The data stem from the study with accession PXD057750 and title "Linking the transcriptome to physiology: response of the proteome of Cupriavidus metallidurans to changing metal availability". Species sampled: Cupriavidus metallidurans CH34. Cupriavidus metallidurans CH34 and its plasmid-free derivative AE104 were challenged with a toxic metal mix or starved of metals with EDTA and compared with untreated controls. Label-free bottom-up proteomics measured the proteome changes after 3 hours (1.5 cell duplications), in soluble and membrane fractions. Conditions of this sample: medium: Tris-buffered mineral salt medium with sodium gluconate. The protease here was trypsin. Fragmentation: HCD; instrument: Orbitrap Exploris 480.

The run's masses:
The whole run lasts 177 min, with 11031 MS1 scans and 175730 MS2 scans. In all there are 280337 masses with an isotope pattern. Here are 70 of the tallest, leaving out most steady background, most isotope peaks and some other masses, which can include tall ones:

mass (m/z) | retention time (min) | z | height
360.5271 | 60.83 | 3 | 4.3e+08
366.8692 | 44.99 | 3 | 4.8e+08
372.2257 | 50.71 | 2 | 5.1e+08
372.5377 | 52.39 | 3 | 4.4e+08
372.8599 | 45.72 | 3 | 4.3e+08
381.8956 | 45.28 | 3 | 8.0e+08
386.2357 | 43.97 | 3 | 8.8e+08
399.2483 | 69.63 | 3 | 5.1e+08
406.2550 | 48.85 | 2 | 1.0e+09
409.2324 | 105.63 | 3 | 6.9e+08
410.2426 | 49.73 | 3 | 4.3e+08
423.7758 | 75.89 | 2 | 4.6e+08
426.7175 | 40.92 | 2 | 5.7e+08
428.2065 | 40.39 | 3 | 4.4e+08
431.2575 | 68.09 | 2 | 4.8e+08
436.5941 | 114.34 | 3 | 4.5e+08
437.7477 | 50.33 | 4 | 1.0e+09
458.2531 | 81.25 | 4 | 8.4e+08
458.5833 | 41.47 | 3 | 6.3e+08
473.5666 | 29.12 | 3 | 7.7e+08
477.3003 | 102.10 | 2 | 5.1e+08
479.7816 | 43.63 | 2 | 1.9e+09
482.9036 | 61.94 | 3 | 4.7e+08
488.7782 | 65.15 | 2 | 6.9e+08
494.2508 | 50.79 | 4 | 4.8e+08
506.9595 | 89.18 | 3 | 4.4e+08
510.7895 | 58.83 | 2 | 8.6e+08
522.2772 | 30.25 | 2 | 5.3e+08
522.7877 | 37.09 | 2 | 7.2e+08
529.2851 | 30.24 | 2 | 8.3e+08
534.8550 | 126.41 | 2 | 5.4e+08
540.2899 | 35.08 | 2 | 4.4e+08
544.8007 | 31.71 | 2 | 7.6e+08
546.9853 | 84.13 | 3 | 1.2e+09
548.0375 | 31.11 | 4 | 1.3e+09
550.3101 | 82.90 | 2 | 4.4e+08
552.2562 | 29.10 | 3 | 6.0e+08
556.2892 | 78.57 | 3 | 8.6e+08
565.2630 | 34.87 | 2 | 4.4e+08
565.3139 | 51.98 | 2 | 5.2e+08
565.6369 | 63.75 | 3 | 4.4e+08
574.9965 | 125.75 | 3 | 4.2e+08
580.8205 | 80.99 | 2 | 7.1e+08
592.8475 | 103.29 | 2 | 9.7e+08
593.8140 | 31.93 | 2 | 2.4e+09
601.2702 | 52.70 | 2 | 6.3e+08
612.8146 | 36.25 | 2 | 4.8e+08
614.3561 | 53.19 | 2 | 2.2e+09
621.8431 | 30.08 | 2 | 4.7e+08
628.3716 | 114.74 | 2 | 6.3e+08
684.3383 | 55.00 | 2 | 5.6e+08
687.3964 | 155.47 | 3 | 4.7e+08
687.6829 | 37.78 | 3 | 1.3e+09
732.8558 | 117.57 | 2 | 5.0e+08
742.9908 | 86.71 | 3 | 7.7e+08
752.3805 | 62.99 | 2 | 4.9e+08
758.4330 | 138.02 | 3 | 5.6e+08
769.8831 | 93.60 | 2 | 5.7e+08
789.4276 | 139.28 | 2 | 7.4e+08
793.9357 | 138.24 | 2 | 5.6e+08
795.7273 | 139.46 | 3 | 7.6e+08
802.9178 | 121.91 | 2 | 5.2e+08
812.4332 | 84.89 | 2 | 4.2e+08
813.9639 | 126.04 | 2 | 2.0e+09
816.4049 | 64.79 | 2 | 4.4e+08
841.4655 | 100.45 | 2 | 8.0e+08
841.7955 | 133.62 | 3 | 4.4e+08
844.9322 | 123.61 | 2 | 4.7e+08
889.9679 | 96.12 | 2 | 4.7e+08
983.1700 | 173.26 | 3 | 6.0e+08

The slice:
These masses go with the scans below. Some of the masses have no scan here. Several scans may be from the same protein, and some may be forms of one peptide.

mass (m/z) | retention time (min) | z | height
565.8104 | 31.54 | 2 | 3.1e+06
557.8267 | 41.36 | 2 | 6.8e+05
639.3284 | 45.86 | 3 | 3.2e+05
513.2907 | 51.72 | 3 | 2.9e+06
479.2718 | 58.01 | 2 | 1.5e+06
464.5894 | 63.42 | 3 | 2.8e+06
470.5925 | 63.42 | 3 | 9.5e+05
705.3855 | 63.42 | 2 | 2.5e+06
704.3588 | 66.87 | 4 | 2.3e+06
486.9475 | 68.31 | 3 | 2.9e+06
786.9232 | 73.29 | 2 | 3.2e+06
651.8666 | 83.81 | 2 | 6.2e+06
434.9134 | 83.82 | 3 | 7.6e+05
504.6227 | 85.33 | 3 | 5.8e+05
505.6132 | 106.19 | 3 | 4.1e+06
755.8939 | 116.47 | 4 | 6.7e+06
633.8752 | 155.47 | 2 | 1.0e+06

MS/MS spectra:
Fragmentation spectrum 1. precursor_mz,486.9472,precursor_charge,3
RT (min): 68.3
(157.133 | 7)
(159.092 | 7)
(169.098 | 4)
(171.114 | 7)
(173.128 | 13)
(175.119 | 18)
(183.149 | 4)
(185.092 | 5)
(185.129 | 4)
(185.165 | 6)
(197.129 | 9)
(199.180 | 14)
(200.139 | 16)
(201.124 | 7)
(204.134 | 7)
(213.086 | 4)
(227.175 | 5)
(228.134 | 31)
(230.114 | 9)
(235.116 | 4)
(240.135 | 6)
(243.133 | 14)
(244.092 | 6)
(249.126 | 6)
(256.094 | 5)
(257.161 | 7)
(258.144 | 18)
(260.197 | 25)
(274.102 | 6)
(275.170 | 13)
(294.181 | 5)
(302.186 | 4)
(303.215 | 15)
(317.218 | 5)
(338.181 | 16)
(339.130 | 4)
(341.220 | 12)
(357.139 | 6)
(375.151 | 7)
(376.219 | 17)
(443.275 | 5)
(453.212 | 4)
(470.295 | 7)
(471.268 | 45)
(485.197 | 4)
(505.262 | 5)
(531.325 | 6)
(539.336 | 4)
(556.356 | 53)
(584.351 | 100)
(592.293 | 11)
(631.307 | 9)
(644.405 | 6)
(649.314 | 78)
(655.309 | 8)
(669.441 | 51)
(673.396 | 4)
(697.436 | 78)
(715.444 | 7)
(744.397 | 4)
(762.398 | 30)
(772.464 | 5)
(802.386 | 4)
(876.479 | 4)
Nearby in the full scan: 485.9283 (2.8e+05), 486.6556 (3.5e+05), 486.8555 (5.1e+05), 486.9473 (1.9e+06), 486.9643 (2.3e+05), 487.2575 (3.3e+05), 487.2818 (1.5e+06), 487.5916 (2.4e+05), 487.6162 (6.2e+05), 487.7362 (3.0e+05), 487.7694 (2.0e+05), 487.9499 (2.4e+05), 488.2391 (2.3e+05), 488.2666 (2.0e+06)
Suggested sequence: RGLSGLLLGSETQK
Estimated confidence: very strong, 99%
Marked peaks: 584.351 -> b6, 697.436 -> b7, 649.314 -> y6, 556.356 -> a6, 669.441 -> a7, 471.268 -> b5, 762.398 -> y7, 258.144 -> y2-17, 376.219 -> y3, 199.180 -> internal LL-28, 173.128 -> internal LS-28, 275.170 -> y2, 592.293 -> y5, 631.307 -> y6-18, 230.114 -> internal TQ, 201.124 -> internal LS, 375.151 -> internal GSET, 171.114 -> internal GL, 257.161 -> y2-18, 274.102 -> internal GSE, 227.175 -> internal LL, 256.094 -> internal GSE-18, 505.262 -> y4, 443.275 -> a5

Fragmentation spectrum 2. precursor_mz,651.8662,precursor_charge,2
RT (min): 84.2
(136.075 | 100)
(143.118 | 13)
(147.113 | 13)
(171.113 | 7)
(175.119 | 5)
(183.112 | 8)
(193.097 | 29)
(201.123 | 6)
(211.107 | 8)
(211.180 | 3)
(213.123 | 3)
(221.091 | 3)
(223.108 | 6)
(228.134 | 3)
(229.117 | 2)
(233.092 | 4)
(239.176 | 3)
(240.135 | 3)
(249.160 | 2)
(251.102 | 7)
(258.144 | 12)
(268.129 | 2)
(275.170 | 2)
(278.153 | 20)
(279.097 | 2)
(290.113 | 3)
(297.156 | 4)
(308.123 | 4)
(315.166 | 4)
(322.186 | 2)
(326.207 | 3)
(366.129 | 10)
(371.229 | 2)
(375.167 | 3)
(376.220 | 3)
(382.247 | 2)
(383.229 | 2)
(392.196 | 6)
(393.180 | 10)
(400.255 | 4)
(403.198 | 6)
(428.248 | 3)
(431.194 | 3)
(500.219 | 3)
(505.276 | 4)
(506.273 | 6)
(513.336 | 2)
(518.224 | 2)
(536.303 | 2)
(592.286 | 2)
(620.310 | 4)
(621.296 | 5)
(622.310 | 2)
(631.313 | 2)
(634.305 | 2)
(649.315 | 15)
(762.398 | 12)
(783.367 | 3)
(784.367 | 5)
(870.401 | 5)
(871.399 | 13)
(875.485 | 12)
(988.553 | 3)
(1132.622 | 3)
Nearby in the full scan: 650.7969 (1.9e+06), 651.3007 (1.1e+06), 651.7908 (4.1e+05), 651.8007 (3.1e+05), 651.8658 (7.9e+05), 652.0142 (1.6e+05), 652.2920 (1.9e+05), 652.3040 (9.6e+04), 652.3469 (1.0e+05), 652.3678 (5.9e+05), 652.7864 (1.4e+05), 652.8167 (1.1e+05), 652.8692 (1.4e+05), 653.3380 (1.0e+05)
Against scan 1, the neutral mass is about 156.10 Da lighter. Recurring here: that scan's y2, y3, y5, y6 and y7. Shifted by that mass: scan 1's b5 to 315.166 (b4 here), b6 to 428.248 (b5 here).
Suggested sequence: GLSGLLLGSETQK
Estimated confidence: very strong, 99%
Marked peaks: 649.315 -> y6, 143.118 -> a2, 147.113 -> y1, 762.398 -> y7, 258.144 -> b3, 875.485 -> y8, 171.113 -> b2, 315.166 -> b4, 400.255 -> a5, 297.156 -> b4-18, 428.248 -> b5, 1132.622 -> y11, 240.135 -> b3-18, 376.220 -> y3, 988.553 -> y9, 371.229 -> internal LSGL, 275.170 -> y2, 631.313 -> y6-18, 592.286 -> y5

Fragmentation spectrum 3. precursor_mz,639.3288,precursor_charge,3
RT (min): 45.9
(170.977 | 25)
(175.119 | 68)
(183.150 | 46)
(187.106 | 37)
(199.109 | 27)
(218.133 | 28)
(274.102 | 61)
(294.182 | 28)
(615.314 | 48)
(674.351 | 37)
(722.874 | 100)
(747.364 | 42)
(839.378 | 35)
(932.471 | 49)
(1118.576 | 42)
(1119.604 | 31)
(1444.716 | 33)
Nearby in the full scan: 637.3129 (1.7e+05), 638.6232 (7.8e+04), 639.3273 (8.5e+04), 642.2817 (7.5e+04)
Suggested sequence: VSADVPTQSVK[Carbamidomethyl]VESAADR
Estimated confidence: weak, 40%
Marked peaks: 722.874 -> y13(2+), 175.119 -> y1, 274.102 -> internal SAD, 932.471 -> y8, 615.314 -> y11-17(2+), 747.364 -> y7, 1118.576 -> y10, 187.106 -> b2, 674.351 -> y12(2+), 1444.716 -> y13, 199.109 -> internal PT

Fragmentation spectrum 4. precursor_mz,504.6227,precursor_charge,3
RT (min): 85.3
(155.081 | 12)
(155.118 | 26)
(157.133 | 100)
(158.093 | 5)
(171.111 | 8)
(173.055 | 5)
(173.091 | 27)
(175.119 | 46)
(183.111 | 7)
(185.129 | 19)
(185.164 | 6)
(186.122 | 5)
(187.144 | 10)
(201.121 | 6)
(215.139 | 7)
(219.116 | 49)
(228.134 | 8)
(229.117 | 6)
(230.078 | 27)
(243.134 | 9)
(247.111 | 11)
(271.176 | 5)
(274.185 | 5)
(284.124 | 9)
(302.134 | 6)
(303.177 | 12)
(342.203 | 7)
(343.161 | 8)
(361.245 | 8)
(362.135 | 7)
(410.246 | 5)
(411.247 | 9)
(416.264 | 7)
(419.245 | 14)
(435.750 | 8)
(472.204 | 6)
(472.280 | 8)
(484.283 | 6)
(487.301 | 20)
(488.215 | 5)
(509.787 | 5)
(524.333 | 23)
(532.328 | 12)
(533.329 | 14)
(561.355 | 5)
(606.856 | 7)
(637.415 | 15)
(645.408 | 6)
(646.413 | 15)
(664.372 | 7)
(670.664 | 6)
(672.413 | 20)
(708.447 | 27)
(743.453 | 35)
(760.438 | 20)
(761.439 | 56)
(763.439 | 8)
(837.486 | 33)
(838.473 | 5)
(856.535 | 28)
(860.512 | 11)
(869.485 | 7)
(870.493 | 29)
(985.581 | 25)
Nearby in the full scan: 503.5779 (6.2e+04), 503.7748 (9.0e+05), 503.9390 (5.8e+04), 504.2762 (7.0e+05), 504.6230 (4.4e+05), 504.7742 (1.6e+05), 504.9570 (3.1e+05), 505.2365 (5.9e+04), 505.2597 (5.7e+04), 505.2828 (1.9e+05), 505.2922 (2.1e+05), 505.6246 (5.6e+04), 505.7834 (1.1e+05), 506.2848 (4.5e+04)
Suggested sequence: AIDGGLELAK[Carbamidomethyl]AIGAR
Estimated confidence: strong, 90%
Marked peaks: 157.133 -> a2, 175.119 -> y1, 743.453 -> y7, 856.535 -> y8, 230.078 -> internal DGG, 985.581 -> y9, 672.413 -> y6, 487.301 -> y5, 185.129 -> b2, 303.177 -> y3, 343.161 -> internal IDGG, 228.134 -> internal GGL, 606.856 -> y12(2+), 664.372 -> y13(2+), 416.264 -> y4, 484.283 -> y9-18(2+), 158.093 -> y1-17

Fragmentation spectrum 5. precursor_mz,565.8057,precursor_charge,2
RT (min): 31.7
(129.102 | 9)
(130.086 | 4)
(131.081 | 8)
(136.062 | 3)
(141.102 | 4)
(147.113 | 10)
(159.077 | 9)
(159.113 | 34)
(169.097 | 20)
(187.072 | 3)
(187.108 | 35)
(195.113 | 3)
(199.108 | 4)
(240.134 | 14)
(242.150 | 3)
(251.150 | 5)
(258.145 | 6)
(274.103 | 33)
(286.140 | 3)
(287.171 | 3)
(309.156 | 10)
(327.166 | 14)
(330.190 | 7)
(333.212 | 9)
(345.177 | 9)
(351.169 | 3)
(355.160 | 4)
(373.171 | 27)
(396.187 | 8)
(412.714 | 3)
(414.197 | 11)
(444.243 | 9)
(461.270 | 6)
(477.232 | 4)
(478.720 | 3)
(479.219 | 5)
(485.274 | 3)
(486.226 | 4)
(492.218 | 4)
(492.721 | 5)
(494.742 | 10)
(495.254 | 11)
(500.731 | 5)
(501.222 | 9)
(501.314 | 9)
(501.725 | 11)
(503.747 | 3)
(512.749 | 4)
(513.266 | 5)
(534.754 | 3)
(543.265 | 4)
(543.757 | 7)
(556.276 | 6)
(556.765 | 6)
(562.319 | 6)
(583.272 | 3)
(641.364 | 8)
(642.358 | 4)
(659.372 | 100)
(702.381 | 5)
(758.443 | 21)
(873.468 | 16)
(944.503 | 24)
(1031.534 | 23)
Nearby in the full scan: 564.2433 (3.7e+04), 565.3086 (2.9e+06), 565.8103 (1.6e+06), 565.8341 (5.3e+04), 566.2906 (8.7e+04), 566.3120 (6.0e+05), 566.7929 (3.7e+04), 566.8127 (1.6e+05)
Suggested sequence: VSADVPTQSVK
Estimated confidence: very strong, 99%
Marked peaks: 659.372 -> y6, 187.108 -> b2, 159.113 -> a2, 274.103 -> internal SAD, 373.171 -> b4, 944.503 -> y9, 1031.534 -> y10, 758.443 -> y7, 169.097 -> b2-18, 873.468 -> y8, 327.166 -> internal PTQ, 240.134 -> b3-18, 414.197 -> internal PTQS, 309.156 -> internal PTQ-18, 147.113 -> y1, 159.077 -> internal SA, 444.243 -> y4-17, 129.102 -> y1-18, 345.177 -> a4, 333.212 -> y3, 641.364 -> y6-18, 131.081 -> internal SA-28, 330.190 -> y6(2+), 562.319 -> y5, 461.270 -> y4, 258.145 -> b3, 513.266 -> internal PTQSV, 355.160 -> b4-18, 130.086 -> y1-17, 199.108 -> internal PT, 286.140 -> internal ADV, 187.072 -> internal AD

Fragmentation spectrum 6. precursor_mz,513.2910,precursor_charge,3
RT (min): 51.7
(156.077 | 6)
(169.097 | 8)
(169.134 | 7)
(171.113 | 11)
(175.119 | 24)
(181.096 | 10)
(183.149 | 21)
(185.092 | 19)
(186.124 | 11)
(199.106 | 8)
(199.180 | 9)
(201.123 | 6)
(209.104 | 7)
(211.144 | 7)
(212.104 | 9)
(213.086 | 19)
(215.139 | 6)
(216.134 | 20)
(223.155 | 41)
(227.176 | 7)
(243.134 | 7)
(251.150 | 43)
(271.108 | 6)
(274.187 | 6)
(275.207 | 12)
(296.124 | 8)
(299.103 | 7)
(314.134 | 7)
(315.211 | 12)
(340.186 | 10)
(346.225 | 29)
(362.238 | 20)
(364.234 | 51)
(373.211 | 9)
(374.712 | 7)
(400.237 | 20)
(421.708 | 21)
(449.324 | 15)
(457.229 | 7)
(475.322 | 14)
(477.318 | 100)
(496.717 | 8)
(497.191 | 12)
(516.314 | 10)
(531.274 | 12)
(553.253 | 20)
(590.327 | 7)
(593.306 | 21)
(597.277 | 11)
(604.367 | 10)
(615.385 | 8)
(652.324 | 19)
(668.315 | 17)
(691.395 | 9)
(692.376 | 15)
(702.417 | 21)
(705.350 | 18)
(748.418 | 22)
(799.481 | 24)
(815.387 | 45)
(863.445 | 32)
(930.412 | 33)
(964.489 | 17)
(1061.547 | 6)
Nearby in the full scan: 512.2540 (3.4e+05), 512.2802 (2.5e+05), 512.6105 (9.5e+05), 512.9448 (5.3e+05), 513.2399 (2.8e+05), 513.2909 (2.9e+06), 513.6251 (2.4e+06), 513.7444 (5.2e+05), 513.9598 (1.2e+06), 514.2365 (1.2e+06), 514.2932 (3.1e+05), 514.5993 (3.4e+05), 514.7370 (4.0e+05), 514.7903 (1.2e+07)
Suggested sequence: HILLPTDGSELSKK
Estimated confidence: very strong, 99%
Marked peaks: 477.318 -> b4, 364.234 -> b3, 251.150 -> b2, 223.155 -> a2, 863.445 -> y8, 346.225 -> b3-18, 748.418 -> y7, 362.238 -> y3, 964.489 -> y9, 449.324 -> a4, 475.322 -> y4, 531.274 -> y10(2+), 275.207 -> y2, 604.367 -> y5, 691.395 -> y6, 296.124 -> internal PTD-18, 314.134 -> internal PTD, 374.712 -> y7(2+), 1061.547 -> y10
Probable second peptide in the scan: PDFAMQYR (2+, m/z 514.24): 175.119 -> y1, 213.086 -> b2, 597.277 -> y4, 668.315 -> y5, 815.387 -> y6, 930.412 -> y7

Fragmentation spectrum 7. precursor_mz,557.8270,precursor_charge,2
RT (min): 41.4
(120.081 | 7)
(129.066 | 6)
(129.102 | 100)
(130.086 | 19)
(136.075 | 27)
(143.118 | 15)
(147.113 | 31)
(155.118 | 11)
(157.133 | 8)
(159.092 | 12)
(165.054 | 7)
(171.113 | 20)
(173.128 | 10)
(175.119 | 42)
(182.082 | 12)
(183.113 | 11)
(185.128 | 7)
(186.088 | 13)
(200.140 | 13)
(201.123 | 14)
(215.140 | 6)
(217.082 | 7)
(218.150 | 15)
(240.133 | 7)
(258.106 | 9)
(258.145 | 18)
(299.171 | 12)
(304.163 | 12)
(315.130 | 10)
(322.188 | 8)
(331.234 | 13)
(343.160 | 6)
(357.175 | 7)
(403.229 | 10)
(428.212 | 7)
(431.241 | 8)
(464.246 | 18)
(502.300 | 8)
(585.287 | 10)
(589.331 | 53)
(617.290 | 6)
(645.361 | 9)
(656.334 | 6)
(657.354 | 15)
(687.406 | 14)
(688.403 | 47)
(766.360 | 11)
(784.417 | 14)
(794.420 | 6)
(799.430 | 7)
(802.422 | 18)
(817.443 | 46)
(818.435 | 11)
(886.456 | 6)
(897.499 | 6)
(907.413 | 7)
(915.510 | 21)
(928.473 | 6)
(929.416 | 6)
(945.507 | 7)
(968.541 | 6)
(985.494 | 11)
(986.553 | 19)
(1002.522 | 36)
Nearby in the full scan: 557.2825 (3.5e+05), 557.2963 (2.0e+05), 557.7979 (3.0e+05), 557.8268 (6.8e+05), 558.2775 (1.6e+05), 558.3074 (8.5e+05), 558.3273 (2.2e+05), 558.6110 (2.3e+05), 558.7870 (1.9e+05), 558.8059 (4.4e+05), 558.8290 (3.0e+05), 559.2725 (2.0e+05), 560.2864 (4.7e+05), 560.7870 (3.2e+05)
Suggested sequence: KAIDGGLELAK
Estimated confidence: very strong, 99%
Marked peaks: 129.102 -> y1-18, 147.113 -> y1, 915.510 -> y9, 130.086 -> y1-17, 986.553 -> y10, 802.422 -> y8, 218.150 -> y2, 784.417 -> b8, 201.123 -> y2-17, 687.406 -> y7, 200.140 -> b2, 331.234 -> y3, 183.113 -> b2-17, 357.175 -> internal AIDG, 343.160 -> internal IDGG, 897.499 -> b9, 968.541 -> b10

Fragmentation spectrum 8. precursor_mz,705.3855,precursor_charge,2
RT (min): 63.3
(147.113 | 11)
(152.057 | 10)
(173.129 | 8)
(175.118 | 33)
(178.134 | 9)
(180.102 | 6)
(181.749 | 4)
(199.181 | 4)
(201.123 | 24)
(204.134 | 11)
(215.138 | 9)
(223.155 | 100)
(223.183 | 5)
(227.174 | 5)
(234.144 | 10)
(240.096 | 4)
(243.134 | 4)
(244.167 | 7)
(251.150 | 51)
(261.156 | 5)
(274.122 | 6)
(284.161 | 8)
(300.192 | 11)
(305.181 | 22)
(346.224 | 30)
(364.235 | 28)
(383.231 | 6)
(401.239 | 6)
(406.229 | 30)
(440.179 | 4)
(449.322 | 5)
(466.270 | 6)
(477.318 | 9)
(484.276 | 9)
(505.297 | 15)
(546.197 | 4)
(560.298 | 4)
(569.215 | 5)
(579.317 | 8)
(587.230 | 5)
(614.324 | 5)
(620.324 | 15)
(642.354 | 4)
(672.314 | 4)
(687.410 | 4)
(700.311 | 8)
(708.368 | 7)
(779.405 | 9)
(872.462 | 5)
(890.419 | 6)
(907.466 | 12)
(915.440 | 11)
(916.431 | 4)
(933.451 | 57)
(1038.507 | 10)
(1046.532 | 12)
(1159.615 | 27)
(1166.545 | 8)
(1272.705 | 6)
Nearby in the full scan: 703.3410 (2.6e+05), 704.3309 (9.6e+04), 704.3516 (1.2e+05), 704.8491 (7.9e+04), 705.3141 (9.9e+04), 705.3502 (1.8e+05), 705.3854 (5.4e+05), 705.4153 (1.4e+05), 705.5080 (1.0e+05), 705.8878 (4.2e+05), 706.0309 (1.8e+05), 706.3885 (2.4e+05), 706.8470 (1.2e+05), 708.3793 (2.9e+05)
Relative to scan 6, this peptide measures about 128.09 Da lighter. Shared peaks include scan 6's b2, b3 and b4. Moved by the same mass: scan 6's y2 to 147.113 (y1 here), y3 to 234.144 (y2 here), y7 to 620.324 (y6 here), y10 to 933.451 (y9 here).
Suggested sequence: HILLPTDGSELSK
Estimated confidence: very strong, 99%
Marked peaks: 223.155 -> a2, 933.451 -> y9, 251.150 -> b2, 346.224 -> b3-18, 364.235 -> b3, 1159.615 -> y11, 201.123 -> internal LS, 620.324 -> y6, 1046.532 -> y10, 147.113 -> y1, 915.440 -> y9-18, 234.144 -> y2, 477.318 -> b4, 173.129 -> internal LS-28, 1272.705 -> y12, 587.230 -> internal PTDGSE, 227.174 -> internal IL, 449.322 -> a4, 916.431 -> y9-17, 199.181 -> internal IL-28
Probable second peptide in the scan: IEQMQAEGVTFR (2+, m/z 704.85): 175.118 -> y1, 243.134 -> b2, 708.368 -> y6, 779.405 -> y7, 907.466 -> y8, 1038.507 -> y9

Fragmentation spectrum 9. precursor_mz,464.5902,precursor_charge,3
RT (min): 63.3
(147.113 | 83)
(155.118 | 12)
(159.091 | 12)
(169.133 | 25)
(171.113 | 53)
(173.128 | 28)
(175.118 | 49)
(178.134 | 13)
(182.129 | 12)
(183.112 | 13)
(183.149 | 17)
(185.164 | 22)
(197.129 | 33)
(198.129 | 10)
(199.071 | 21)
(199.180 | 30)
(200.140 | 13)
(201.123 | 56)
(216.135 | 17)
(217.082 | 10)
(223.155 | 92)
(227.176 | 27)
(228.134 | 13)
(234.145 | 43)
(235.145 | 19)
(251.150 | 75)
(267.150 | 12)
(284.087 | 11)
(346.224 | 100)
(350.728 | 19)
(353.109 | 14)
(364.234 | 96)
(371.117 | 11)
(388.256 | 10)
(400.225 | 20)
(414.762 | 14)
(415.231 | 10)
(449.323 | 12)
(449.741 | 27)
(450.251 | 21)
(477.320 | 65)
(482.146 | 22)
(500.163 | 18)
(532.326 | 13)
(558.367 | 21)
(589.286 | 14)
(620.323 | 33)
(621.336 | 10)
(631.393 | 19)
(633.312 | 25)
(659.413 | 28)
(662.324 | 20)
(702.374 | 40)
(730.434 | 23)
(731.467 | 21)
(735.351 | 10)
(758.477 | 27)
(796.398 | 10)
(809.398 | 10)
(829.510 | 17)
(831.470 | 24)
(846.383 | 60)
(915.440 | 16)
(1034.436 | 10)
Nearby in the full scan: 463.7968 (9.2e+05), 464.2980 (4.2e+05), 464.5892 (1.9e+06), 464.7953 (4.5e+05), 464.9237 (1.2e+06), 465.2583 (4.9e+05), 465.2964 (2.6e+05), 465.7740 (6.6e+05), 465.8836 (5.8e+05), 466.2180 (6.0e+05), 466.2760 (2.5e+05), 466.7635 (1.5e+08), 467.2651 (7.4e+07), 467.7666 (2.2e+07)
Compared with scan 8, the neutral mass is about 18.01 Da lighter. The peaks in common include that scan's b2, b3, b4, y1, y2 and y6. Moved by the same mass: scan 8's y9 to 915.440.
Suggested sequence: HILLPT[Dehydrated]DGSELSK
Estimated confidence: strong, 85%
Marked peaks: 346.224 -> b3-18, 364.234 -> b3, 223.155 -> a2, 147.113 -> y1, 251.150 -> b2, 477.320 -> b4, 234.145 -> y2, 620.323 -> y6, 449.741 -> b9-18(2+), 216.135 -> y2-18, 915.440 -> y9, 449.323 -> a4, 735.351 -> y7, 415.231 -> b8(2+)

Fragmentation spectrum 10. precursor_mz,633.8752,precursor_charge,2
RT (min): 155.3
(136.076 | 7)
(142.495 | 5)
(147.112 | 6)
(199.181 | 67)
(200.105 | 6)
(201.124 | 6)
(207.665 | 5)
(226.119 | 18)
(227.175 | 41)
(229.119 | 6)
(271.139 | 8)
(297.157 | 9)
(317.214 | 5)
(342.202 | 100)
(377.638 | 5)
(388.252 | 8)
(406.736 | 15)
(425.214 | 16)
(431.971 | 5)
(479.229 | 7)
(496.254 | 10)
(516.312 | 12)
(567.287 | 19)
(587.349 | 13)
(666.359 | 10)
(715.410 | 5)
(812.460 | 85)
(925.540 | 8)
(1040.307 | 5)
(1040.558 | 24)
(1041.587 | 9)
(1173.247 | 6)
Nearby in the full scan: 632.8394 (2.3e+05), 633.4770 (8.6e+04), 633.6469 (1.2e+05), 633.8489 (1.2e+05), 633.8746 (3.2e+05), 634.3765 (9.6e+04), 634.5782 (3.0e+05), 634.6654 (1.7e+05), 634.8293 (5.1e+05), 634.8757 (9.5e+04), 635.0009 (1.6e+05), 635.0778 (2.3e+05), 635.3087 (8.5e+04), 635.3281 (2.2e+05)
Suggested sequence: unassigned

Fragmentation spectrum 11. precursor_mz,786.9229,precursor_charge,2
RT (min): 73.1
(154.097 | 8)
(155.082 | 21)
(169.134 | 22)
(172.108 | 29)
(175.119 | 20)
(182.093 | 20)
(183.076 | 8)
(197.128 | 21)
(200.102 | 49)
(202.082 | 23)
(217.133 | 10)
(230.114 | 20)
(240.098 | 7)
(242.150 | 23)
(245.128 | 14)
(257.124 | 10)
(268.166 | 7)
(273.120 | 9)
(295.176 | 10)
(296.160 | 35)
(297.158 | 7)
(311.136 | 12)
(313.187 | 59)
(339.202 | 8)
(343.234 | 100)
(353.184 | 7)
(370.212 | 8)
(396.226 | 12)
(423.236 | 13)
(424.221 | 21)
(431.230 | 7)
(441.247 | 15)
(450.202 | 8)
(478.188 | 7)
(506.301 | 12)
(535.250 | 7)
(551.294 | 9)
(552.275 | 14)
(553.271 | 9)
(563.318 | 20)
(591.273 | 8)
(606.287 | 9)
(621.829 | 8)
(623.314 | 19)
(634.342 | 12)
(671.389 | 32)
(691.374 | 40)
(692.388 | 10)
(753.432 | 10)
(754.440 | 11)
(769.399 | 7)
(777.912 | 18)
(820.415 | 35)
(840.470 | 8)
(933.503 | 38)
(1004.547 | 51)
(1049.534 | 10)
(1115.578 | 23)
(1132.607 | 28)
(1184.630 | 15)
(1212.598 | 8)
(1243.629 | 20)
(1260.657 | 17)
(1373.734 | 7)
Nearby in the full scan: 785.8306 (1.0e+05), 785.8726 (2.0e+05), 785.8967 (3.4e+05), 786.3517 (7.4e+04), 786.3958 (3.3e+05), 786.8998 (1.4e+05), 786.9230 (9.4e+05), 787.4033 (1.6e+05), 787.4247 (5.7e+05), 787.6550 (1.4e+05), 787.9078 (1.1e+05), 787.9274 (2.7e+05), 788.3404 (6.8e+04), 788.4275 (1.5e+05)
Suggested sequence: QALQQAIEGAGYPVK
Estimated confidence: very strong, 99%
Marked peaks: 343.234 -> y3, 313.187 -> b3, 1004.547 -> y10, 200.102 -> b2, 691.374 -> y7, 933.503 -> y9, 820.415 -> y8, 296.160 -> b3-17, 172.108 -> a2, 1132.607 -> y11, 242.150 -> internal LQ, 1115.578 -> y11-17, 169.134 -> internal PV-28, 424.221 -> b4-17, 197.128 -> internal PV, 563.318 -> y5, 182.093 -> b2-18, 1243.629 -> y12-17, 623.314 -> b6-17, 777.912 -> prec-18(2+), 1260.657 -> y12, 441.247 -> b4, 552.275 -> b5-17, 423.236 -> b4-18, 506.301 -> y4, 295.176 -> b3-18, 1049.534 -> b11-18, 257.124 -> internal QQ, 753.432 -> b7, 551.294 -> b5-18, 1212.598 -> b12-18, 183.076 -> b2-17, 621.829 -> y12-18(2+), 1373.734 -> y13

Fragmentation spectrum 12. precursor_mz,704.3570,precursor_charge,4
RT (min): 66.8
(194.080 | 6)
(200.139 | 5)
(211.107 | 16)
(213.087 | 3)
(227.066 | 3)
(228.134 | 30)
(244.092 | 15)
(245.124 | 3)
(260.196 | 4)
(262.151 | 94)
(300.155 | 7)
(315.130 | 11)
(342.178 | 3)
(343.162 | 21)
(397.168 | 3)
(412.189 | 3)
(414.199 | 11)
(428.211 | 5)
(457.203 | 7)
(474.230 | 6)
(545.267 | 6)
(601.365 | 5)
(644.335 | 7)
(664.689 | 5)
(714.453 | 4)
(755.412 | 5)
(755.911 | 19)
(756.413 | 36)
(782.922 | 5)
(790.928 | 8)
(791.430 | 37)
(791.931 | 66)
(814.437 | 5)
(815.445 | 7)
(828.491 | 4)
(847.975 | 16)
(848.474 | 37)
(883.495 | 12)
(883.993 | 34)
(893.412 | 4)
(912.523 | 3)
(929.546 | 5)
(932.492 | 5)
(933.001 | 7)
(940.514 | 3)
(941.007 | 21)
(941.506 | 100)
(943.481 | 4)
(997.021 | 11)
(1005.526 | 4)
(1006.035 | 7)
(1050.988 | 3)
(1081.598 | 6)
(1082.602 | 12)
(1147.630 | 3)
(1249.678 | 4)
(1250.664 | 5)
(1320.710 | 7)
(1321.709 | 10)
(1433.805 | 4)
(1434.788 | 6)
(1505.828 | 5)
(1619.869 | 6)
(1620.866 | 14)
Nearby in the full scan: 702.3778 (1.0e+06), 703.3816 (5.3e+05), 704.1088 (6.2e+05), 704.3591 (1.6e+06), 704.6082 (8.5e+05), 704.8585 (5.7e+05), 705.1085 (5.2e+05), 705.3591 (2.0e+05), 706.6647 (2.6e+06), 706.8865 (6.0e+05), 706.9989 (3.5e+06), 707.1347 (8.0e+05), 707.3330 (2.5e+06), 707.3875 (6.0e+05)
Suggested sequence: no confident match
Several fragments fit a peptide of similar m/z: VQDALATGNRPAVGIVAPDSR (3+, m/z 703.05): 228.134 -> b2, 262.151 -> y2, 343.162 -> b3, 414.199 -> b4, 474.230 -> y4, 545.267 -> y5, 644.335 -> y6, 814.437 -> y8, 1081.598 -> y11

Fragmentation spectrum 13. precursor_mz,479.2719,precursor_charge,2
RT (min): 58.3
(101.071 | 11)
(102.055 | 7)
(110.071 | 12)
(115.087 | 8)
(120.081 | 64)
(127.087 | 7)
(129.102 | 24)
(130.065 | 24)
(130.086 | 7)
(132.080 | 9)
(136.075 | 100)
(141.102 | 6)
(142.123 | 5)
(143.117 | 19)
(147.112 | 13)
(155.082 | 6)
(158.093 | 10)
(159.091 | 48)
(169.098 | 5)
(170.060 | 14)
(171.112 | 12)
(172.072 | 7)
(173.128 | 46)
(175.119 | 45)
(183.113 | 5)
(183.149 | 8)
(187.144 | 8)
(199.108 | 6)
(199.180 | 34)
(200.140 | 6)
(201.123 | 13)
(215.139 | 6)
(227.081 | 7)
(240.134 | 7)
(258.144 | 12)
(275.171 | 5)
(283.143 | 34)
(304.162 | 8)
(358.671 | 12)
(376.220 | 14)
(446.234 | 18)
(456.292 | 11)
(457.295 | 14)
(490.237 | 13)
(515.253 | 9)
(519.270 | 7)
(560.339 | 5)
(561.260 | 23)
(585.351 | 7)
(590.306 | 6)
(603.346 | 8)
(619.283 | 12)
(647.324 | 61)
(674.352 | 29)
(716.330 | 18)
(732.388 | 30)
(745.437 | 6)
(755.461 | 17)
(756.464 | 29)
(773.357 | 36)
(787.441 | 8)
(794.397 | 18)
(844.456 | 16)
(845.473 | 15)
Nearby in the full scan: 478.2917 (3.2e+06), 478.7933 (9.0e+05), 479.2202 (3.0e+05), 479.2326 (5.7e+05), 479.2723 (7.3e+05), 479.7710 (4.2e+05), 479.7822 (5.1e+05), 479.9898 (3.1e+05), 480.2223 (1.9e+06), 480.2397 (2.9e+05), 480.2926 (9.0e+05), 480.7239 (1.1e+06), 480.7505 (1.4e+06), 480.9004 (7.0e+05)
Suggested sequence: LGIIDAAER
Estimated confidence: very strong, 99%
Marked peaks: 175.119 -> y1, 674.352 -> y6, 561.260 -> y5, 143.117 -> a2, 446.234 -> y4, 844.456 -> y8, 171.112 -> b2, 158.093 -> y1-17, 787.441 -> y7, 304.162 -> y2, 102.055 -> immonium E

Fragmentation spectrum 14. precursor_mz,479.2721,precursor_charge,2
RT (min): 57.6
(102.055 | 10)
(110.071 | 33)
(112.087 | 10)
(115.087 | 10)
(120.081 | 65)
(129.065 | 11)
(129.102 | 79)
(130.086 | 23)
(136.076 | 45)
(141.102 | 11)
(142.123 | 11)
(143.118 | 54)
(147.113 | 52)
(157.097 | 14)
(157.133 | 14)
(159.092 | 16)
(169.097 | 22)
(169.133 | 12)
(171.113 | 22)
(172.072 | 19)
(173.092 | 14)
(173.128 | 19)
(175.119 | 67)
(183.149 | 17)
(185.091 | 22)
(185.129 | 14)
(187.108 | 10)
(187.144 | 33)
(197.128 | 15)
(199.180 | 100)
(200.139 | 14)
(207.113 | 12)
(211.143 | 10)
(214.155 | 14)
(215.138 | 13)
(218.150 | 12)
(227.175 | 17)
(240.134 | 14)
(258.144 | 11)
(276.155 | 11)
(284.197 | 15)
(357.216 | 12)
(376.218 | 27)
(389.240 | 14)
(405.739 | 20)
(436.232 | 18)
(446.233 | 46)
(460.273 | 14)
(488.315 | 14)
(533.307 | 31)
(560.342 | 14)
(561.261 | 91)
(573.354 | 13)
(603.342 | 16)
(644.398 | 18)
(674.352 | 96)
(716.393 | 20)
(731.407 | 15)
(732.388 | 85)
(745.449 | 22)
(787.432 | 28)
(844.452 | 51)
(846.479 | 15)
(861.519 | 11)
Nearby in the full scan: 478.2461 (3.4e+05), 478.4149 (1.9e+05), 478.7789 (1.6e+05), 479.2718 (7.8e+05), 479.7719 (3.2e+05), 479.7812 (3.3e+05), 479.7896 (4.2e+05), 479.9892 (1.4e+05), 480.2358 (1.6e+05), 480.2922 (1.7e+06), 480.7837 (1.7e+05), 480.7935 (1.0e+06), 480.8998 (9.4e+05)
The same precursor as scan 13. Shared peaks include that scan's b2, y1, y4, y5, y6, y7 and y8.
Suggested sequence: LGIIDAAER
Estimated confidence: very strong, 99%
Marked peaks: 674.352 -> y6, 561.261 -> y5, 175.119 -> y1, 143.118 -> a2, 844.452 -> y8, 446.233 -> y4, 787.432 -> y7, 171.113 -> b2, 284.197 -> b3, 102.055 -> immonium E, 112.087 -> immonium R-17

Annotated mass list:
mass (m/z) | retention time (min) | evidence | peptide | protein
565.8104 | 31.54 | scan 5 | VSADVPTQSVK | cupC
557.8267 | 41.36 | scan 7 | KAIDGGLELAK | uspA3
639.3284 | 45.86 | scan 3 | VSADVPTQSVK[Carbamidomethyl]VESAADR (only a guess) | cupC, if the peptide is right
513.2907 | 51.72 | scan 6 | HILLPTDGSELSKK | uspA3
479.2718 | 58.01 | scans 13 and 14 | LGIIDAAER | uspA3
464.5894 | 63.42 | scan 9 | HILLPT[Dehydrated]DGSELSK | uspA3
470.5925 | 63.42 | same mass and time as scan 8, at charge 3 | HILLPTDGSELSK | uspA3
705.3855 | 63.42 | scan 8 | HILLPTDGSELSK | uspA3
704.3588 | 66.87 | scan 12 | unknown | -
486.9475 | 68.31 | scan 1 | RGLSGLLLGSETQK | uspA3
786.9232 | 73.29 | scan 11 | QALQQAIEGAGYPVK | cupC
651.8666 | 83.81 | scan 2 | GLSGLLLGSETQK | uspA3
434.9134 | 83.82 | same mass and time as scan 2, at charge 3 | GLSGLLLGSETQK | uspA3
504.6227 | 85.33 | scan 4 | AIDGGLELAK[Carbamidomethyl]AIGAR | uspA3
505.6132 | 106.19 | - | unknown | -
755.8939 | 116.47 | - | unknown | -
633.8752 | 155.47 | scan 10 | unknown | -

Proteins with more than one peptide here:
- Scans 1, 2, 4, 6, 7, 8, 9, 13 and 14: 7 peptides of Universal stress protein, UspA family (uspA3, Q1LNK6). These scans cover residues 4-32, 96-104 and 118-131 of its 144 residues.
- Scans 5 and 11: 2 peptides of Copper chaperone, heavy metal ion binding (Modular protein) (cupC, Q1LHH9). These scans cover residues 98-108 and 116-130 of its 133 residues. Scan 3 may belong here too.